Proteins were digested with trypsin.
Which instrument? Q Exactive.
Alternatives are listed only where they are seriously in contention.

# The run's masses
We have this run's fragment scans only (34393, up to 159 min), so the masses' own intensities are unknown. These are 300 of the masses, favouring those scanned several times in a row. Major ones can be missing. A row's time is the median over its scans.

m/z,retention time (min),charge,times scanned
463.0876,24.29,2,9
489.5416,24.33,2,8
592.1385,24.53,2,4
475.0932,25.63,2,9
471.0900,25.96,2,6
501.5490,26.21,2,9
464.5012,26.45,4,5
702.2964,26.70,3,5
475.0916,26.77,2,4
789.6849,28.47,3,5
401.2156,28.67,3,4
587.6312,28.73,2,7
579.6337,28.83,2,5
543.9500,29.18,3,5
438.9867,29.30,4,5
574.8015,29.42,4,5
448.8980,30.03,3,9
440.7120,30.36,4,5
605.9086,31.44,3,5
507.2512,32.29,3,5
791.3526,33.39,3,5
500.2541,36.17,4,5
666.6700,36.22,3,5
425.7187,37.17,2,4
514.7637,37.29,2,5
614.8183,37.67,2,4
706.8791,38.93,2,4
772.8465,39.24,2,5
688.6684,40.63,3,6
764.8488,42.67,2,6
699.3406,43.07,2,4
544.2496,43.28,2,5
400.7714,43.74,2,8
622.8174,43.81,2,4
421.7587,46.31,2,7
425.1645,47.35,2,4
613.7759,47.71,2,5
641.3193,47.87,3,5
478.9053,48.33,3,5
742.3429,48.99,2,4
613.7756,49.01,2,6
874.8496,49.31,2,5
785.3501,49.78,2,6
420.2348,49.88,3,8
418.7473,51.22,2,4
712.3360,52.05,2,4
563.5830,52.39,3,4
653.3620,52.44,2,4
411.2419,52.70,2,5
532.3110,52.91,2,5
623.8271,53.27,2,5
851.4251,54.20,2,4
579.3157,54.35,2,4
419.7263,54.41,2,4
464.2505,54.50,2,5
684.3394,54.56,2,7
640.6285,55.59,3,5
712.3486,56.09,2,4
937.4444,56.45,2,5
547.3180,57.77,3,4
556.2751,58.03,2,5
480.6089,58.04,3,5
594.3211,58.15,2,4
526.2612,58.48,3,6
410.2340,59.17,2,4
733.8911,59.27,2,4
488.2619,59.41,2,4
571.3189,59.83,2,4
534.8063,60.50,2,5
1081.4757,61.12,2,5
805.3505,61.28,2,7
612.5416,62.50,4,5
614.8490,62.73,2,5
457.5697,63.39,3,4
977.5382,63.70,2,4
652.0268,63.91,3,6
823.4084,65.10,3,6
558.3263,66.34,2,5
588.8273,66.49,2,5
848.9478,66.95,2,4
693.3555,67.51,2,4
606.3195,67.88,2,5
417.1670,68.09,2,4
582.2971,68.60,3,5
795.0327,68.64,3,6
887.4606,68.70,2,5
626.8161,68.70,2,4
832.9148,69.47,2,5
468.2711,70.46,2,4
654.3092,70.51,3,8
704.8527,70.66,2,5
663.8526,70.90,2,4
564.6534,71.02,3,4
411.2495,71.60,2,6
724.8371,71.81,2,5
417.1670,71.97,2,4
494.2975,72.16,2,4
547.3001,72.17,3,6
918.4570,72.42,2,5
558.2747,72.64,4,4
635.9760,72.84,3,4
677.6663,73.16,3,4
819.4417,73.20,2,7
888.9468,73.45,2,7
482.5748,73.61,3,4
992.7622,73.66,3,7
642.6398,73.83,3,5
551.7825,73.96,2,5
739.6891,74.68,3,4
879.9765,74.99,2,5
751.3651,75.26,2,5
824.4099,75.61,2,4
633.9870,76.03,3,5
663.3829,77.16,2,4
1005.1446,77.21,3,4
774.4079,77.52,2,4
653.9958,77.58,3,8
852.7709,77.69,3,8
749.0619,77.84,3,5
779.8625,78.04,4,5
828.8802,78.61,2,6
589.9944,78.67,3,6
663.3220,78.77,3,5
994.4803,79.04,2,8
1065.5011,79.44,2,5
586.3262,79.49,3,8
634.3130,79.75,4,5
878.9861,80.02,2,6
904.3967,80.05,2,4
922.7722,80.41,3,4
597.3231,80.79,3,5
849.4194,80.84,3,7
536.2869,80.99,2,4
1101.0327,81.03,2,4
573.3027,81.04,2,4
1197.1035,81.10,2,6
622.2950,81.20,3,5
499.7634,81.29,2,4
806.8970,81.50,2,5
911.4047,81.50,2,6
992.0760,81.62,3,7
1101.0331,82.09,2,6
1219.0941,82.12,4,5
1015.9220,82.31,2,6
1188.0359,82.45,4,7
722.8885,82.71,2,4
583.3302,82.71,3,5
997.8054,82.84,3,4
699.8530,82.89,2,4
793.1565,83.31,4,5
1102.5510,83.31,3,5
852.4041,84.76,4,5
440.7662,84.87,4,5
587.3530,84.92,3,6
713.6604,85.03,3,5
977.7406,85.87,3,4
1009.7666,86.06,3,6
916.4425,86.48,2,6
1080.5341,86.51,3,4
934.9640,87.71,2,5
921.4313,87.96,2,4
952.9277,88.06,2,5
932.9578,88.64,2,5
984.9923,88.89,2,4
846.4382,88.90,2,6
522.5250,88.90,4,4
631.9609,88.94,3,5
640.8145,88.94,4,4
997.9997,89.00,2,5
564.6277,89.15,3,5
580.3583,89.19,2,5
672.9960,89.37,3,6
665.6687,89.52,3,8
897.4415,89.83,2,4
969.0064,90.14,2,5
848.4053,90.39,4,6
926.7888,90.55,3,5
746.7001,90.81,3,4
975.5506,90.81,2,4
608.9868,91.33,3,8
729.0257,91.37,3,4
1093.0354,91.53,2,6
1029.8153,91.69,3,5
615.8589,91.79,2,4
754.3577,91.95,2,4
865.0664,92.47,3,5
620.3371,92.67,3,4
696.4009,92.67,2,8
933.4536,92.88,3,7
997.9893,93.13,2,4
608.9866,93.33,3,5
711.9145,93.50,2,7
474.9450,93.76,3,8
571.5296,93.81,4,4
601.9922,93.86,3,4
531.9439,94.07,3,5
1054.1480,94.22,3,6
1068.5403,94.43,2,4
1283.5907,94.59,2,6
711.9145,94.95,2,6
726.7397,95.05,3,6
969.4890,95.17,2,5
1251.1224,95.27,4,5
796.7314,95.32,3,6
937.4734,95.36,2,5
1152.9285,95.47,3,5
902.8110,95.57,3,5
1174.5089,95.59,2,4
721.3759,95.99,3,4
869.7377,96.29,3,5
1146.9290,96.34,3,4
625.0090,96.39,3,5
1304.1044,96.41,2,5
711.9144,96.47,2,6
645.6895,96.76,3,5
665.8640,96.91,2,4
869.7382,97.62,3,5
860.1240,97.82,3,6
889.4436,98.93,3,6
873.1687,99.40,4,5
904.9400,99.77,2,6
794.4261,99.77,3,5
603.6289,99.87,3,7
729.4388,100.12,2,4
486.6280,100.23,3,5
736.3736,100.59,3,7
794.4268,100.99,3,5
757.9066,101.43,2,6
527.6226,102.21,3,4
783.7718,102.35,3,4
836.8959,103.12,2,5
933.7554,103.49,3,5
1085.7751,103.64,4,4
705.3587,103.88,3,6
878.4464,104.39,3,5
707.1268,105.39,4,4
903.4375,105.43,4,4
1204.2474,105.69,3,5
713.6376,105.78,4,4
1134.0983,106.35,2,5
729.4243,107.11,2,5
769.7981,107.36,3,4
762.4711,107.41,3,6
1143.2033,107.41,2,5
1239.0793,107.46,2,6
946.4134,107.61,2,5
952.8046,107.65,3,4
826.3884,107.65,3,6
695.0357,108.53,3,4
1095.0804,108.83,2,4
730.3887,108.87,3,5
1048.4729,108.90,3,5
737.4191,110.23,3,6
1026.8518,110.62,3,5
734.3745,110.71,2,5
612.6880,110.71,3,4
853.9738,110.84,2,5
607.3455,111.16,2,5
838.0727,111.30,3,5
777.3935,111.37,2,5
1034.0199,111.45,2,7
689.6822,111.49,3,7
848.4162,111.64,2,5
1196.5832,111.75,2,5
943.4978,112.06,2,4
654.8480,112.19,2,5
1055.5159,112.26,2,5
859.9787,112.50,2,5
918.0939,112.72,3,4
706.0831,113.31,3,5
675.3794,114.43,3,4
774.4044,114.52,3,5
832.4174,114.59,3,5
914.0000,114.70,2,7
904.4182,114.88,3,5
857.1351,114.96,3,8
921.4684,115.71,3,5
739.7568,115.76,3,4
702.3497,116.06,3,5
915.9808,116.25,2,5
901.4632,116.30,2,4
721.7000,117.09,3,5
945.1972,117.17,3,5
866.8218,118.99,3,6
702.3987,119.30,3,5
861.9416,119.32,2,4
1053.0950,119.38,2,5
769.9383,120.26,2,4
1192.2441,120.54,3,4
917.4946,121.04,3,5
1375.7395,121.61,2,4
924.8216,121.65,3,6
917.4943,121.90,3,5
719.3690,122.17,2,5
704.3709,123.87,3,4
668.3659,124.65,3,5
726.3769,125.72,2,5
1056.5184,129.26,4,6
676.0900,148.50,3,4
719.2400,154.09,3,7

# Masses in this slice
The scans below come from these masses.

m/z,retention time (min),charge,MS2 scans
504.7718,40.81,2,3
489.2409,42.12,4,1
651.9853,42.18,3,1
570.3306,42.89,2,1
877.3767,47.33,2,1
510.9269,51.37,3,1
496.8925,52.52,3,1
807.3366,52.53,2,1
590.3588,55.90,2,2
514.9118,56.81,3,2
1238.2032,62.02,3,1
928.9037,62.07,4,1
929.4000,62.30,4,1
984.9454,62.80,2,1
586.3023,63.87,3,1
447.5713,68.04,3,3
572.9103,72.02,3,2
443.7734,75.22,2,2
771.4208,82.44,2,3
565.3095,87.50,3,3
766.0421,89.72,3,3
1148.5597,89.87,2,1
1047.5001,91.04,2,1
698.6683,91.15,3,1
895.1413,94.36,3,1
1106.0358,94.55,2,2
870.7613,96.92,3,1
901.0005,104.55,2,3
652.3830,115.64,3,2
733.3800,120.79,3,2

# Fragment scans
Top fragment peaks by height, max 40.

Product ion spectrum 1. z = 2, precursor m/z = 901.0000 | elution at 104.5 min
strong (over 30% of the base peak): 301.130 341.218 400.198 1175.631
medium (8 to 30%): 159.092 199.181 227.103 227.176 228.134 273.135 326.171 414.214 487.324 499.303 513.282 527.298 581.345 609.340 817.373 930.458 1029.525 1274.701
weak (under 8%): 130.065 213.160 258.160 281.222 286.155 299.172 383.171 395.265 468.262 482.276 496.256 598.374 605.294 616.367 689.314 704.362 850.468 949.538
Hits:
- LLNWVPEVSFEQLVK, probability 99%
Fragment ions: y4 487.324; y5 616.367; y7 850.468; y8 949.538; y10 1175.631; y11 1274.701; b2 227.176; b3 341.218; b4 527.298; b5-NH3 609.340; a2 199.181; a4 499.303; LV internal 213.160; PE internal 227.103; LN internal 228.134; WV-CO internal 258.160; NW-CO internal 273.135; WV internal 286.155; NW internal 301.130; VPE internal 326.171; NWV internal 400.198; LNW internal 414.214; LNWV internal 513.282; PEVSFE internal 689.314; imm(W) 159.092

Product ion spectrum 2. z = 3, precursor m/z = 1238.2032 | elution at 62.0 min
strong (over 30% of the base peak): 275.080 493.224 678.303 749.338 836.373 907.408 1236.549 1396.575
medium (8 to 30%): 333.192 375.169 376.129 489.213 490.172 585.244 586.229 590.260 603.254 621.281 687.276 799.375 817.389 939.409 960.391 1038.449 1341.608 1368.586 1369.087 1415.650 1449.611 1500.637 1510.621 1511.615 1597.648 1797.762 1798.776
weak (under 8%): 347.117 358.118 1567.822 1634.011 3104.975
Hits:
- TIC(cam)NTNLC(cam)PGQRPC(cam)QDSLSNC(cam)PTMASAGQC(cam)WK, probability 99%
Fragment ions: y2 333.192; y3 493.224; y4 621.281; y5 678.303; y6 749.338; y7 836.373; y8 907.408; y9 1038.449; y11 1236.549; y12 1396.575; y13 1510.621; y14 1597.648; y16 1797.762; y24^2 1368.586; b3 375.169; b4 489.213; b5 590.260; b7 817.389; b12 1415.650; b6-NH3 687.276; b7-H2O 799.375; b8-NH3 960.391; C(cam)N internal 275.080; C(cam)W internal 347.117; C(cam)NT-H2O internal 358.118; C(cam)NT internal 376.129; C(cam)NTN internal 490.172; y24^2+i 1369.087; y13+i 1511.615; y16+i 1798.776

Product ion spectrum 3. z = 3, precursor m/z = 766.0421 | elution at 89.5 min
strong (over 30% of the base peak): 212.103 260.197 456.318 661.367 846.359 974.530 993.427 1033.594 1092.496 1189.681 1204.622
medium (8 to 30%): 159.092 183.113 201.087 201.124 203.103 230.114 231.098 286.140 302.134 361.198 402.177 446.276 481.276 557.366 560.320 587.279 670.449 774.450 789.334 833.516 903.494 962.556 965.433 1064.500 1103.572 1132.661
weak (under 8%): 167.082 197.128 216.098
Hits:
- RVDTDSDGFVTEAELTNWIK, probability 99%
Fragment ions: y2 260.197; y3 446.276; y4 560.320; y5 661.367; y6 774.450; y7 903.494; y8 974.530; y9 1103.572; y10 1204.622; b5 587.279; b7 789.334; b8 846.359; b9 993.427; b10 1092.496; a9 965.433; a10 1064.500; VT-H2O internal 183.113; EA internal 201.087; VT internal 201.124; TE-CO internal 203.103; TN internal 216.098; TE internal 231.098; TEA internal 302.134; TNW internal 402.177; imm(W) 159.092
Likely co-fragmented peptide: GTALGVAEYLTPVLK (2+), giving b3 230.114; y4 456.318; y5 557.366; y6 670.449; y7 833.516; y8 962.556; y9 1033.594; y10 1132.661; y11 1189.681

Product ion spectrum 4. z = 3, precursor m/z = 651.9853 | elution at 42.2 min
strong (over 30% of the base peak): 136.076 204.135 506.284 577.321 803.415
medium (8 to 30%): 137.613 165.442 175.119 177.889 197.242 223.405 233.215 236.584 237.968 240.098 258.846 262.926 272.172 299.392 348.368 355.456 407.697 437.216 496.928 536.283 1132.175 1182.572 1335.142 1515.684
Hits:
- ADIHVVDTGENPEAPHPR, probability 90%
Fragment ions: y1 175.119; y2 272.172; y4 506.284; y5 577.321; y7 803.415; b4 437.216; b5 536.283

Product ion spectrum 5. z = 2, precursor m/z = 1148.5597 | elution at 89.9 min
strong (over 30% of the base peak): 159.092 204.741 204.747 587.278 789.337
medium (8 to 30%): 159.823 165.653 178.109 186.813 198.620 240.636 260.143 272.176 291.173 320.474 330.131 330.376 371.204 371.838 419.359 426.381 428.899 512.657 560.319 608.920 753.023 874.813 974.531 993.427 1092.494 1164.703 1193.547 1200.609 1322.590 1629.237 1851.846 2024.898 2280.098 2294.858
The same neutral mass as scan 3, at another charge and at about the same time. Recurring here: scan 3's b5, b7, b9, b10, y4 and y8.
Hits:
- RVDTDSDGFVTEAELTNWIK, probability 90%
Fragment ions: y4 560.319; y8 974.531; b3 371.204; b5 587.278; b7 789.337; b9 993.427; b10 1092.494; b11 1193.547; b12 1322.590; EAE internal 330.131; imm(W) 159.092

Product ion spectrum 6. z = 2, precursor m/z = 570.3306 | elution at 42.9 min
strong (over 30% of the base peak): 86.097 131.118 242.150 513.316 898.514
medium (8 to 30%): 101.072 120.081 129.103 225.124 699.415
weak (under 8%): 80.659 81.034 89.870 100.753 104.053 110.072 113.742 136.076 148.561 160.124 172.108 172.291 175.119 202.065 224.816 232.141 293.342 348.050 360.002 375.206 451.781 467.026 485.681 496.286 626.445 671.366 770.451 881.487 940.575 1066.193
Hits:
- LQQASVPIAGR, probability 99%
Fragment ions: y1 175.119; y2 232.141; y5 513.316; y7 699.415; y8 770.451; y9 898.514; b2 242.150; y5-NH3 496.286; y9-NH3 881.487; b2-NH3 225.124; imm(L/I) 86.097; imm(Q) 101.072

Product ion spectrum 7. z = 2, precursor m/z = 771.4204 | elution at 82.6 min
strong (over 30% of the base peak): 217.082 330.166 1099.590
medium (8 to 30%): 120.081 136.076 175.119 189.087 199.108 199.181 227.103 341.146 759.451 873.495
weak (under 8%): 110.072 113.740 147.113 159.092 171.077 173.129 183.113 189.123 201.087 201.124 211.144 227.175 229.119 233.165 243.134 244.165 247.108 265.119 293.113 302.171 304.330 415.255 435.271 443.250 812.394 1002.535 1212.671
Hits:
- SEIIPENPVQFIR, probability 99%
Fragment ions: y1 175.119; y3 435.271; y6 759.451; y7 873.495; y8 1002.535; y9 1099.590; y10 1212.671; b2 217.082; b3 330.166; b4 443.250; a2 189.087; a3 302.171; a4 415.255; PE-CO internal 199.108; II-CO internal 199.181; IP internal 211.144; PE internal 227.103; II internal 227.175; EI internal 243.134; PEN internal 341.146; imm(F) 120.081

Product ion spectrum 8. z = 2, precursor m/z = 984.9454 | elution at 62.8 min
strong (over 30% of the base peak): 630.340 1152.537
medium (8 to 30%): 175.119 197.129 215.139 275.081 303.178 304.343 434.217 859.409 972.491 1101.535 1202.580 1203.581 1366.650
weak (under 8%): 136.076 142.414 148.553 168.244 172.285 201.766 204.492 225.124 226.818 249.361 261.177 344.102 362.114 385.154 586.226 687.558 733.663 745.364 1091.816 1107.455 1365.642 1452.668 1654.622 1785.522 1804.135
Hits: no confident match

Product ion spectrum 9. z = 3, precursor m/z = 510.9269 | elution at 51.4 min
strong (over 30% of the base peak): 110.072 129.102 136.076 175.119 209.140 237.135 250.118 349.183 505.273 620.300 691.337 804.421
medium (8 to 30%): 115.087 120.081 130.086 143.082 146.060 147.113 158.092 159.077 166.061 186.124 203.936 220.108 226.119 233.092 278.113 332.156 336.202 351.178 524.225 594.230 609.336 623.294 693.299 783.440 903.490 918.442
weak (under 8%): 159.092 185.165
Hits:
- NYNVHVLADGVSSR, probability 99%
Fragment ions: y1 175.119; y3 349.183; y5 505.273; y6 620.300; y7 691.337; y8 804.421; y9 903.490; b2 278.113; y1-NH3 158.092; y3-NH3 332.156; a2 250.118; VH-CO internal 209.140; VH internal 237.135; VHV internal 336.202; NVH internal 351.178; imm(H) 110.072; imm(Y) 136.076

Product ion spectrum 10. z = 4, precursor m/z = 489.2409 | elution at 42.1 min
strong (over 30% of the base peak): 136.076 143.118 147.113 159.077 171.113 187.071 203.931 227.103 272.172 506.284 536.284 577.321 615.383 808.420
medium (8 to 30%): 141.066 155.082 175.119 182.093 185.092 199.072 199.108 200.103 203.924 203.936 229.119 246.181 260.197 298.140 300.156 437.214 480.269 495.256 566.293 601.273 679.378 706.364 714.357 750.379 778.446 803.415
Same neutral mass as scan 4, in a different charge state and at about the same time. Recurring here: scan 4's b4, b5, y1, y2, y4, y5 and y7.
Hits:
- ADIHVVDTGENPEAPHPR, probability 99%
Fragment ions: y1 175.119; y2 272.172; y4 506.284; y5 577.321; y6 706.364; y7 803.415; b2 187.071; b3 300.156; b4 437.214; b5 536.284; b7 750.379; a2 159.077; PEA internal 298.140
Likely co-fragmented peptide: AVELAANYK (2+), giving y1 147.113; b2 171.113; y4 495.256; y5 566.293; y6 679.378; y7 808.420

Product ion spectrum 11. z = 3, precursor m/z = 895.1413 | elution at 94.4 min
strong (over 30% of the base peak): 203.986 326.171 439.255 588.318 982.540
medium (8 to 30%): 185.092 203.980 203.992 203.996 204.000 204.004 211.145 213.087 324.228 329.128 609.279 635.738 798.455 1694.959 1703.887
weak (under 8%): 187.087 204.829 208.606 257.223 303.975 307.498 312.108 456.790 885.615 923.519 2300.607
Hits:
- DPLLIYQHPPWNNIPSPLPAC(cam)IK, probability 90%
Fragment ions: y5 588.318; y7 798.455; y9 982.540; y15 1703.887; b2 213.087; b3 326.171; b4 439.255; a2 185.092; PL internal 211.145; PLL internal 324.228; PAC(cam) internal 329.128; PPWNN internal 609.279

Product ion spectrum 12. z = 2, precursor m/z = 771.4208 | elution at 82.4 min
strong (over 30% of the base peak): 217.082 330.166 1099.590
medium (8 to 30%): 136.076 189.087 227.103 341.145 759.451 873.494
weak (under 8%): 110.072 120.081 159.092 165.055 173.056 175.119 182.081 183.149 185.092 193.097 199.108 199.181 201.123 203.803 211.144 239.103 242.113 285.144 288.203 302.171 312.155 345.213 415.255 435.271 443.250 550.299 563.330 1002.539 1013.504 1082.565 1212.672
The same precursor as scan 7 and at about the same time. The peaks in common include that scan's b4, y1, y3, y6, y7, y8, y9 and y10.
Hits:
- SEIIPENPVQFIR, probability 99%
Fragment ions: y1 175.119; y2 288.203; y3 435.271; y4 563.330; y6 759.451; y7 873.494; y8 1002.539; y9 1099.590; y9^2 550.299; y10 1212.672; b2 217.082; b3 330.166; b4 443.250; y9-NH3 1082.565; b3-H2O 312.155; a2 189.087; a3 302.171; a4 415.255; IP-CO internal 183.149; PE-CO internal 199.108; IP internal 211.144; PE internal 227.103; PEN internal 341.145; imm(F) 120.081

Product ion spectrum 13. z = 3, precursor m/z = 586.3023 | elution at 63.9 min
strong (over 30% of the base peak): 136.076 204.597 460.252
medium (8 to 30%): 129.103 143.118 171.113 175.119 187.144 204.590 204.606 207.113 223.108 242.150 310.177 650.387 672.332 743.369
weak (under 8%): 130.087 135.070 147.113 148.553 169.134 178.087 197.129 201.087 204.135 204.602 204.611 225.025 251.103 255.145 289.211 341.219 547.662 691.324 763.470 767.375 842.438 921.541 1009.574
Hits:
- TAAEQGIMIVAPDTSPR, probability 90%
Fragment ions: y1 175.119; y4 460.252; y6 672.332; y7 743.369; y8 842.438; y2-NH3 255.145

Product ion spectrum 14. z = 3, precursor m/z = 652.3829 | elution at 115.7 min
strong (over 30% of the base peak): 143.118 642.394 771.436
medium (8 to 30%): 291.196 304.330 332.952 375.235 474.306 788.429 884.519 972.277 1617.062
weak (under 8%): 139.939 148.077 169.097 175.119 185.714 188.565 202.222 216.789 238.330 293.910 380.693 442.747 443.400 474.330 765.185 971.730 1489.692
Hits:
- GLITQGLFQLLEPAVTVR, probability 90%
Fragment ions: y1 175.119; y3 375.235; y4 474.306; y6 642.394; y7 771.436; y8 884.519; a2 143.118; PA internal 169.097

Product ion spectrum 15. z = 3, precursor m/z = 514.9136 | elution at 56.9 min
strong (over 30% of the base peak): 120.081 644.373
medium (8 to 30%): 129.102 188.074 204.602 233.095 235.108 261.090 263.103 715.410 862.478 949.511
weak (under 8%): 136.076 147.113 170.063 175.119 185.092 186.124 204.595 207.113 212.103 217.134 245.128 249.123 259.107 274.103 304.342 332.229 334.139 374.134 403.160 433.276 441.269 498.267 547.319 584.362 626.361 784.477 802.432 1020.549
Hits:
- MEFDASFAPNTGKK, probability 99%
Fragment ions: y1 147.113; y3 332.229; y4 433.276; y5 547.319; y6 644.373; y7 715.410; y8 862.478; y9 949.511; y10 1020.549; b2 261.090; y1-H2O 129.102; y6-H2O 626.361; a2 233.095; GK internal 186.124; SF-CO internal 207.113; PN internal 212.103; SF internal 235.108; FD internal 263.103; DAS internal 274.103; FDA internal 334.139; PNTGK internal 498.267; imm(F) 120.081

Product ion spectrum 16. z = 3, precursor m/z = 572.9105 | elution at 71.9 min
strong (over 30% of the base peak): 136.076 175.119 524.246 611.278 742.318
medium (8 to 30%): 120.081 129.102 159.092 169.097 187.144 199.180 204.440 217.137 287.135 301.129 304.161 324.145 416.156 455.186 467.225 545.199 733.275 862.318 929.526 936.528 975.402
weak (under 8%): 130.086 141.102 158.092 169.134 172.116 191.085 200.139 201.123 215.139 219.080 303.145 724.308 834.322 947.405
Hits:
- MWHYDELMSGYER, probability 99%
Fragment ions: y1 175.119; y2 304.161; y3 467.225; y4 524.246; y5 611.278; y6 742.318; b3 455.186; b5 733.275; b6 862.318; b7 975.402; y1-NH3 158.092; y2-NH3 287.135; y6-H2O 724.308; a6 834.322; a7 947.405; MS-CO internal 191.085; MS internal 219.080; HY internal 301.129; WH internal 324.145; HYD internal 416.156; HYDE internal 545.199; imm(Y) 136.076; imm(W) 159.092

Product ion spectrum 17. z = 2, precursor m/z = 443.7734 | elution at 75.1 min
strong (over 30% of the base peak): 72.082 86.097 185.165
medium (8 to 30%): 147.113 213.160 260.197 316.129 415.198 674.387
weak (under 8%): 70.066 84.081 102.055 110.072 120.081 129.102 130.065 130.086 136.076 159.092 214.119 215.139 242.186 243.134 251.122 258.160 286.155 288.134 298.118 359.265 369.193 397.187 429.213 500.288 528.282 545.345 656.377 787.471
Hits:
- VLEWVLK, probability 99%
Fragment ions: y1 147.113; y2 260.197; y3 359.265; y4 545.345; y5 674.387; y6 787.471; b2 213.160; b4 528.282; y1-H2O 129.102; y1-NH3 130.086; y2-H2O 242.186; y5-H2O 656.377; a2 185.165; a4 500.288; LE-CO internal 215.139; LE internal 243.134; WV-CO internal 258.160; WV internal 286.155; EW-CO internal 288.134; EW-H2O internal 298.118; EW internal 316.129; EWV-H2O internal 397.187; EWV internal 415.198; LEW internal 429.213; imm(V) 72.082; imm(K-NH3) 84.081; imm(L/I) 86.097; imm(E) 102.055; imm(W) 159.092

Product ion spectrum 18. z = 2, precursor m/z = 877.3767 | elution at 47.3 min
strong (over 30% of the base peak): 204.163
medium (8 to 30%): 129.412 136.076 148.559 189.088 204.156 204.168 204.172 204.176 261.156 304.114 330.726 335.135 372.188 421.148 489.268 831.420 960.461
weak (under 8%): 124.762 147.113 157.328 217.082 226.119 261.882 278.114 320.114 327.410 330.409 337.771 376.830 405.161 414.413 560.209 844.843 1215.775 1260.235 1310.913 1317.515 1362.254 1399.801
Hits:
- TSDTEEMEVQDVENK, probability 99%
Fragment ions: y1 147.113; y2 261.156; y4 489.268; y7 831.420; y8 960.461; b2 189.088; b3 304.114; b4 405.161; y3-H2O 372.188

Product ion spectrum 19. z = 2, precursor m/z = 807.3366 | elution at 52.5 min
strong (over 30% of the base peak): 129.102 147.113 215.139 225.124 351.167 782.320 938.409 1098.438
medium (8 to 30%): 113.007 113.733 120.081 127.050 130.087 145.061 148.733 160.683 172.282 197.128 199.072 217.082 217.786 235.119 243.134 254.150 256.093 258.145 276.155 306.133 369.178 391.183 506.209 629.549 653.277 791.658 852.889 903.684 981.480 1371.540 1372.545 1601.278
Hits:
- ELGSEC(cam)GVEFDDEK, probability 99%
Fragment ions: y1 147.113; y2 276.155; y3 391.183; y4 506.209; y5 653.277; y6 782.320; y8 938.409; y9 1098.438; y12 1371.540; b2 243.134; y1-H2O 129.102; y1-NH3 130.087; y2-H2O 258.145; b2-H2O 225.124; b4-H2O 369.178; a2 215.139; GS-H2O internal 127.050; GS internal 145.061; SE-H2O internal 199.072; SE internal 217.082; imm(F) 120.081; y12+i 1372.545

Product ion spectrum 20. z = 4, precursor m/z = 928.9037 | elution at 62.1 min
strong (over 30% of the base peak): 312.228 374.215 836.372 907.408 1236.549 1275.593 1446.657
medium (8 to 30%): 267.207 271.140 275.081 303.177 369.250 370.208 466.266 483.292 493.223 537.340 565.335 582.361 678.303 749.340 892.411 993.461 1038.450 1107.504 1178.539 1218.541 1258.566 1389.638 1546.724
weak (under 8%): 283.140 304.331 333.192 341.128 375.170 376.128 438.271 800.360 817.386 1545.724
The same neutral mass as scan 2, at another charge and at about the same time. Shared peaks include scan 2's y2, y3, y5, y6, y7, y8, y9 and y11.
Hits:
- TIC(cam)NTNLC(cam)PGQRPC(cam)QDSLSNC(cam)PTMASAGQC(cam)WK, probability 90%
Fragment ions: y2 333.192; y3 493.223; y5 678.303; y6 749.340; y7 836.372; y8 907.408; y9 1038.450; y11 1236.549; b3 375.170; b7 817.386; y11-H2O 1218.541; b7-NH3 800.360; PGQ internal 283.140; C(cam)NT internal 376.128

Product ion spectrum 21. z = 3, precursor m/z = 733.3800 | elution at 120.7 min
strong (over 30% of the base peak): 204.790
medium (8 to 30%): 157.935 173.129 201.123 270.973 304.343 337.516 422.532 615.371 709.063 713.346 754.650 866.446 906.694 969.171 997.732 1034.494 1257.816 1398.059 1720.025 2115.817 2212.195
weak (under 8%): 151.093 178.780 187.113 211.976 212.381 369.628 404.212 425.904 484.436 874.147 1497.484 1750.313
Hits: no reliable match

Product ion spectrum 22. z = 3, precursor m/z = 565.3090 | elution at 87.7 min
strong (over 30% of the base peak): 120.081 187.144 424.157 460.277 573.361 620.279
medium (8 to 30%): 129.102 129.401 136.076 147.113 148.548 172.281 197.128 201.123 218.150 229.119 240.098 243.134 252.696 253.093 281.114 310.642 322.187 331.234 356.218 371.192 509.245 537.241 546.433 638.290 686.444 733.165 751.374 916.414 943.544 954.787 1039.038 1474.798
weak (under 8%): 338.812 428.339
Hits:
- HDGNLTLEQIIEIAK, probability 99%
Fragment ions: y1 147.113; y2 218.150; y3 331.234; y4 460.277; y5 573.361; y6 686.444; y8 943.544; b2 253.093; b4 424.157; b5 537.241; b6 638.290; b7 751.374; y1-H2O 129.102; y2-NH3 201.123; b6-H2O 620.279; b6-H2O^2 310.642; a5 509.245; LE internal 243.134; IIE internal 356.218; LEQ internal 371.192

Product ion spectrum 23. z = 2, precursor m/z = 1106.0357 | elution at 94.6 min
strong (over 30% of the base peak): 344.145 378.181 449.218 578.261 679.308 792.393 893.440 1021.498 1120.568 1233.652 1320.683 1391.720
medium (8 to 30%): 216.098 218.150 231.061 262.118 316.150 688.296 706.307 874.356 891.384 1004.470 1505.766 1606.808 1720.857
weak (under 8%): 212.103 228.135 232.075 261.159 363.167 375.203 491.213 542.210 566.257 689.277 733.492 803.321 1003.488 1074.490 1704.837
Hits:
- DDLFNTNASIVQTLTEAC(cam)AK, probability 99%
Fragment ions: y2 218.150; y3 378.181; y4 449.218; y5 578.261; y6 679.308; y7 792.393; y8 893.440; y9 1021.498; y10 1120.568; y11 1233.652; y12 1320.683; y13 1391.720; y14 1505.766; y15 1606.808; y16 1720.857; b2 231.061; b3 344.145; b4 491.213; b6 706.307; b8 891.384; y9-H2O 1003.488; y9-NH3 1004.470; b6-H2O 688.296; b6-NH3 689.277; b7-NH3 803.321; b8-NH3 874.356; a3 316.150; NT internal 216.098; VQ internal 228.135; AC(cam) internal 232.075; LF internal 261.159; FN internal 262.118; FNT internal 363.167; LFN internal 375.203

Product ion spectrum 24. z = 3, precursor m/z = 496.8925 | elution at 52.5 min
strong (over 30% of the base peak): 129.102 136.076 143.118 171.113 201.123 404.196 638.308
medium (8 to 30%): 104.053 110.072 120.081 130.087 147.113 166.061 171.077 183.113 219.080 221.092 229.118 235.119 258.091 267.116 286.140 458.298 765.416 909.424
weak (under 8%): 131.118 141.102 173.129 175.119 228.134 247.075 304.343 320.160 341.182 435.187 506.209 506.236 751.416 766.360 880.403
Hits:
- GLDMYGVDPHPC(cam)K, probability 99%
Fragment ions: y1 147.113; y3 404.196; y5 638.308; y8 909.424; b2 171.113; b3 286.140; y1-H2O 129.102; y1-NH3 130.087; a2 143.118; LD-CO internal 201.123; DM-CO internal 219.080; YG internal 221.092; LD internal 229.118; PH internal 235.119; DM internal 247.075; PC(cam) internal 258.091; YGV internal 320.160; YGVD internal 435.187; imm(M) 104.053; imm(H) 110.072; imm(Y) 136.076

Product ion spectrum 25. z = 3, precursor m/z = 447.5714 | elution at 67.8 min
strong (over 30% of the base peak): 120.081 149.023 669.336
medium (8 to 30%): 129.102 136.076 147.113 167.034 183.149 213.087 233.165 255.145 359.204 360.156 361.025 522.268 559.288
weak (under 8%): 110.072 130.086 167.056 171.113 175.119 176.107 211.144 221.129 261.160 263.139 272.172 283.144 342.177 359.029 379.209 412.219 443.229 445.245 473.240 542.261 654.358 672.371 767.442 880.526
Hits:
- KAPDFIFYSPR, probability 99%
Fragment ions: y1 175.119; y2 272.172; y3 359.204; y4 522.268; y5 669.336; b4 412.219; b5 559.288; b6 672.371; y2-NH3 255.145; y3-NH3 342.177; b5-NH3 542.261; b6-H2O 654.358; PD internal 213.087; FI-CO internal 233.165; FI internal 261.160; PDF internal 360.156; PDFI internal 473.240; imm(F) 120.081; imm(Y) 136.076

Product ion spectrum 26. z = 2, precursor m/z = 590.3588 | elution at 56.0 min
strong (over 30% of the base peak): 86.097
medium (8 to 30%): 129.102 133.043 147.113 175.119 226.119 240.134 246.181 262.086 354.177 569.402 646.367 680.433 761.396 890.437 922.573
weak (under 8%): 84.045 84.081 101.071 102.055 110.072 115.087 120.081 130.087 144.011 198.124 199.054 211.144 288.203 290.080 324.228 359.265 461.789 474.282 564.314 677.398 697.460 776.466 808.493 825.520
Hits:
- GSLPQQPLIVK, probability 99%
Fragment ions: y1 147.113; y2 246.181; y3 359.265; y5 569.402; y6 697.460; y7 825.520; y8 922.573; y8^2 461.789; y1-H2O 129.102; y1-NH3 130.087; y6-NH3 680.433; y7-NH3 808.493; b3-H2O 240.134; PQ-CO internal 198.124; LP internal 211.144; PQ internal 226.119; PLI internal 324.228; PQQ internal 354.177; PQQPL internal 564.314; PQQPLI internal 677.398; imm(Q-NH3) 84.045; imm(K-NH3) 84.081; imm(L/I) 86.097; imm(Q) 101.071

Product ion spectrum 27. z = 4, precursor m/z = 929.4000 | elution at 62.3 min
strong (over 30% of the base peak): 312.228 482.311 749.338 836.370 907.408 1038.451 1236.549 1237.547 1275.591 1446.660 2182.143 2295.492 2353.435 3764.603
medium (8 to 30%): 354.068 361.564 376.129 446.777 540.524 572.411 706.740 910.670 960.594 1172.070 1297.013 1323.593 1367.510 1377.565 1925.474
Hits:
- TIC(cam)NTN(deam)LC(cam)PGQRPC(cam)QDSLSNC(cam)PTMASAGQC(cam)WK as its M+1 isotope, probability 15%
- TIC(cam)N(deam)TNLC(cam)PGQRPC(cam)QDSLSNC(cam)PTMASAGQC(cam)WK as its M+1 isotope, probability 15%
- TIC(cam)NTNLC(cam)PGQRPC(cam)QDSLSN(deam)C(cam)PTMASAGQC(cam)WK as its M+1 isotope, probability 15%
- other, probability 55%
Fragment ions (best match): y6 749.338; y7 836.370; y8 907.408; y9 1038.451; y11 1236.549; C(cam)NT internal 376.129; y11+i 1237.547

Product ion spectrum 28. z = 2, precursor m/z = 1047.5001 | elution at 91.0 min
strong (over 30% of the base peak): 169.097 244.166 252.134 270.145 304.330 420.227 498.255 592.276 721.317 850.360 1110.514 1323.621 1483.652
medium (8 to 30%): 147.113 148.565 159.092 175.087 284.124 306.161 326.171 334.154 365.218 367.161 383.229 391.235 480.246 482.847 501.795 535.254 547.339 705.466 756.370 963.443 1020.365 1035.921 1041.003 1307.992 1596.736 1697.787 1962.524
Hits:
- IDPATLC(cam)NVFIEEGDC(cam)IK, probability 99%
Fragment ions: y1 147.113; y3 420.227; y4 535.254; y5 592.276; y6 721.317; y7 850.360; y8 963.443; y9 1110.514; y11 1323.621; y12 1483.652; y13 1596.736; y14 1697.787; b3 326.171; b5 498.255; b5-H2O 480.246; PA internal 169.097; PAT-H2O internal 252.134; PAT internal 270.145; DPA internal 284.124; PATL internal 383.229

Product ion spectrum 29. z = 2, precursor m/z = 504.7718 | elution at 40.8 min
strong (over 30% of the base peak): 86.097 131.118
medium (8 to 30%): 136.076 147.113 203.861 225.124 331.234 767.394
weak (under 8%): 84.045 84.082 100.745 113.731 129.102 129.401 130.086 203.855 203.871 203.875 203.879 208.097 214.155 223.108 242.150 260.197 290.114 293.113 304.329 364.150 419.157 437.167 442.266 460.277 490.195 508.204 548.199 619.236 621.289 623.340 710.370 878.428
Hits:
- LQGSYEALK, probability 99%
Fragment ions: y1 147.113; y2 260.197; y3 331.234; y4 460.277; y5 623.340; y6 710.370; y7 767.394; b2 242.150; y1-H2O 129.102; y1-NH3 130.086; y4-H2O 442.266; y8-NH3 878.428; b2-NH3 225.124; a2 214.155; YE internal 293.113; YEA internal 364.150; GSYE internal 437.167; imm(E-H2O) 84.045; imm(K-NH3) 84.082; imm(L/I) 86.097; imm(Y) 136.076

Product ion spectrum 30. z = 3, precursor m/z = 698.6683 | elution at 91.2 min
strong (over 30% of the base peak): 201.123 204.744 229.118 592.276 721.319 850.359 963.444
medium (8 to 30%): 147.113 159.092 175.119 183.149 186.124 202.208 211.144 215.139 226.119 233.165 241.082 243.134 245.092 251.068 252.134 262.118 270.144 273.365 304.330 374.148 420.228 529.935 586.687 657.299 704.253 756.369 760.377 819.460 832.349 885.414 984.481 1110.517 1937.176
The same neutral mass as scan 28, in a different charge state and at about the same time. Recurring here: that scan's y1, y3, y5, y6, y7, y8 and y9.
Hits:
- IDPATLC(cam)NVFIEEGDC(cam)IK, probability 99%
Fragment ions: y1 147.113; y3 420.228; y5 592.276; y6 721.319; y7 850.359; y8 963.444; y9 1110.517; b2 229.118; b8 885.414; b9 984.481; y7-H2O 832.349; a2 201.123; TL internal 215.139; IE internal 243.134; PAT-H2O internal 252.134; PAT internal 270.144; C(cam)NV internal 374.148; PATLC(cam)N internal 657.299

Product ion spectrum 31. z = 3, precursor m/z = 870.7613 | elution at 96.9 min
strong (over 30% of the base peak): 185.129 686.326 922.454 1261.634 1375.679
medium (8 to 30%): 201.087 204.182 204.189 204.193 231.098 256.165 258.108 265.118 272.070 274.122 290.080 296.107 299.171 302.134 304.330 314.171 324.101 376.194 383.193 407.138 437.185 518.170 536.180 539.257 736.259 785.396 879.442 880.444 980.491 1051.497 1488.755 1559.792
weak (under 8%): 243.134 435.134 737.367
Hits:
- AIEC(cam)YTEAIALNPLEHVFYSNR, probability 99%
Fragment ions: y3 376.194; y4 539.257; y5 686.326; y6 785.396; y7 922.454; y10 1261.634; y11 1375.679; y12 1488.755; b2 185.129; b3 314.171; b14 1559.792; EA internal 201.087; TE internal 231.098; IE internal 243.134; AIA internal 256.165; YT internal 265.118; EC(cam)-H2O internal 272.070; EC(cam) internal 290.080; C(cam)Y-CO internal 296.107; ALN internal 299.171; TEA internal 302.134; C(cam)Y internal 324.101
Likely co-fragmented peptide: LC(cam)YVALDFEQEMQTAASSSSLEK (3+), giving b2 274.122; b3 437.185; y7 737.367; y9 879.442; y10 980.491

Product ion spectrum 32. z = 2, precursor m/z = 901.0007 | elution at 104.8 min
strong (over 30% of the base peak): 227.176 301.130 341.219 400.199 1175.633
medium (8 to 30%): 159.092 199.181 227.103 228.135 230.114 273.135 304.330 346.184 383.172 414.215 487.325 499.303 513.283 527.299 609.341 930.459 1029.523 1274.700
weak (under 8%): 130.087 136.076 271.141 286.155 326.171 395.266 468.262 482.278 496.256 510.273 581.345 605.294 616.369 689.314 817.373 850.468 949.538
The same precursor as scan 1 and at about the same time. The peaks in common include that scan's b3, b4, y4, y5, y7, y8, y10 and y11.
Hits:
- LLNWVPEVSFEQLVK, probability 99%
Fragment ions: y4 487.325; y5 616.369; y7 850.468; y8 949.538; y10 1175.633; y11 1274.700; b2 227.176; b3 341.219; b4 527.299; y1-NH3 130.087; b4-NH3 510.273; b5-NH3 609.341; a2 199.181; a4 499.303; PE internal 227.103; LN internal 228.135; NW-CO internal 273.135; WV internal 286.155; NW internal 301.130; VPE internal 326.171; NWV internal 400.199; LNW internal 414.215; LNWV internal 513.283; PEVSFE internal 689.314; imm(W) 159.092

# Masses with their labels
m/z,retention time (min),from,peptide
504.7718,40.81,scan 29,LQGSYEALK
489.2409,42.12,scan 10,ADIHVVDTGENPEAPHPR
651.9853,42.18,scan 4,ADIHVVDTGENPEAPHPR
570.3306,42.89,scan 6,LQQASVPIAGR
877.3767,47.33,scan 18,TSDTEEMEVQDVENK
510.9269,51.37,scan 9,NYNVHVLADGVSSR
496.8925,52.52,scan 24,GLDMYGVDPHPC(cam)K
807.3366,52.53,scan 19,ELGSEC(cam)GVEFDDEK
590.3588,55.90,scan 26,GSLPQQPLIVK
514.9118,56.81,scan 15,MEFDASFAPNTGKK
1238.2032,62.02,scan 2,TIC(cam)NTNLC(cam)PGQRPC(cam)QDSLSNC(cam)PTMASAGQC(cam)WK
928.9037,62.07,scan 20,TIC(cam)NTNLC(cam)PGQRPC(cam)QDSLSNC(cam)PTMASAGQC(cam)WK
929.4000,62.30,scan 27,TIC(cam)NTN(deam)LC(cam)PGQRPC(cam)QDSLSNC(cam)PTMASAGQC(cam)WK as its M+1 isotope (only a guess)
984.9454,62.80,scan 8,unknown
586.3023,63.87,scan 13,TAAEQGIMIVAPDTSPR
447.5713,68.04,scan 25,KAPDFIFYSPR
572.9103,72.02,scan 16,MWHYDELMSGYER
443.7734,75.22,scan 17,VLEWVLK
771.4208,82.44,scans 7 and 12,SEIIPENPVQFIR
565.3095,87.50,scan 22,HDGNLTLEQIIEIAK
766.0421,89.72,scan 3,RVDTDSDGFVTEAELTNWIK
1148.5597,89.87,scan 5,RVDTDSDGFVTEAELTNWIK
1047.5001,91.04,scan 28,IDPATLC(cam)NVFIEEGDC(cam)IK
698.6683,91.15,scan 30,IDPATLC(cam)NVFIEEGDC(cam)IK
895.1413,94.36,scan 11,DPLLIYQHPPWNNIPSPLPAC(cam)IK
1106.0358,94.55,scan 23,DDLFNTNASIVQTLTEAC(cam)AK
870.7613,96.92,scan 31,AIEC(cam)YTEAIALNPLEHVFYSNR
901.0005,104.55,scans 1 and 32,LLNWVPEVSFEQLVK
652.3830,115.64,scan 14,GLITQGLFQLLEPAVTVR
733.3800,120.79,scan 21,unknown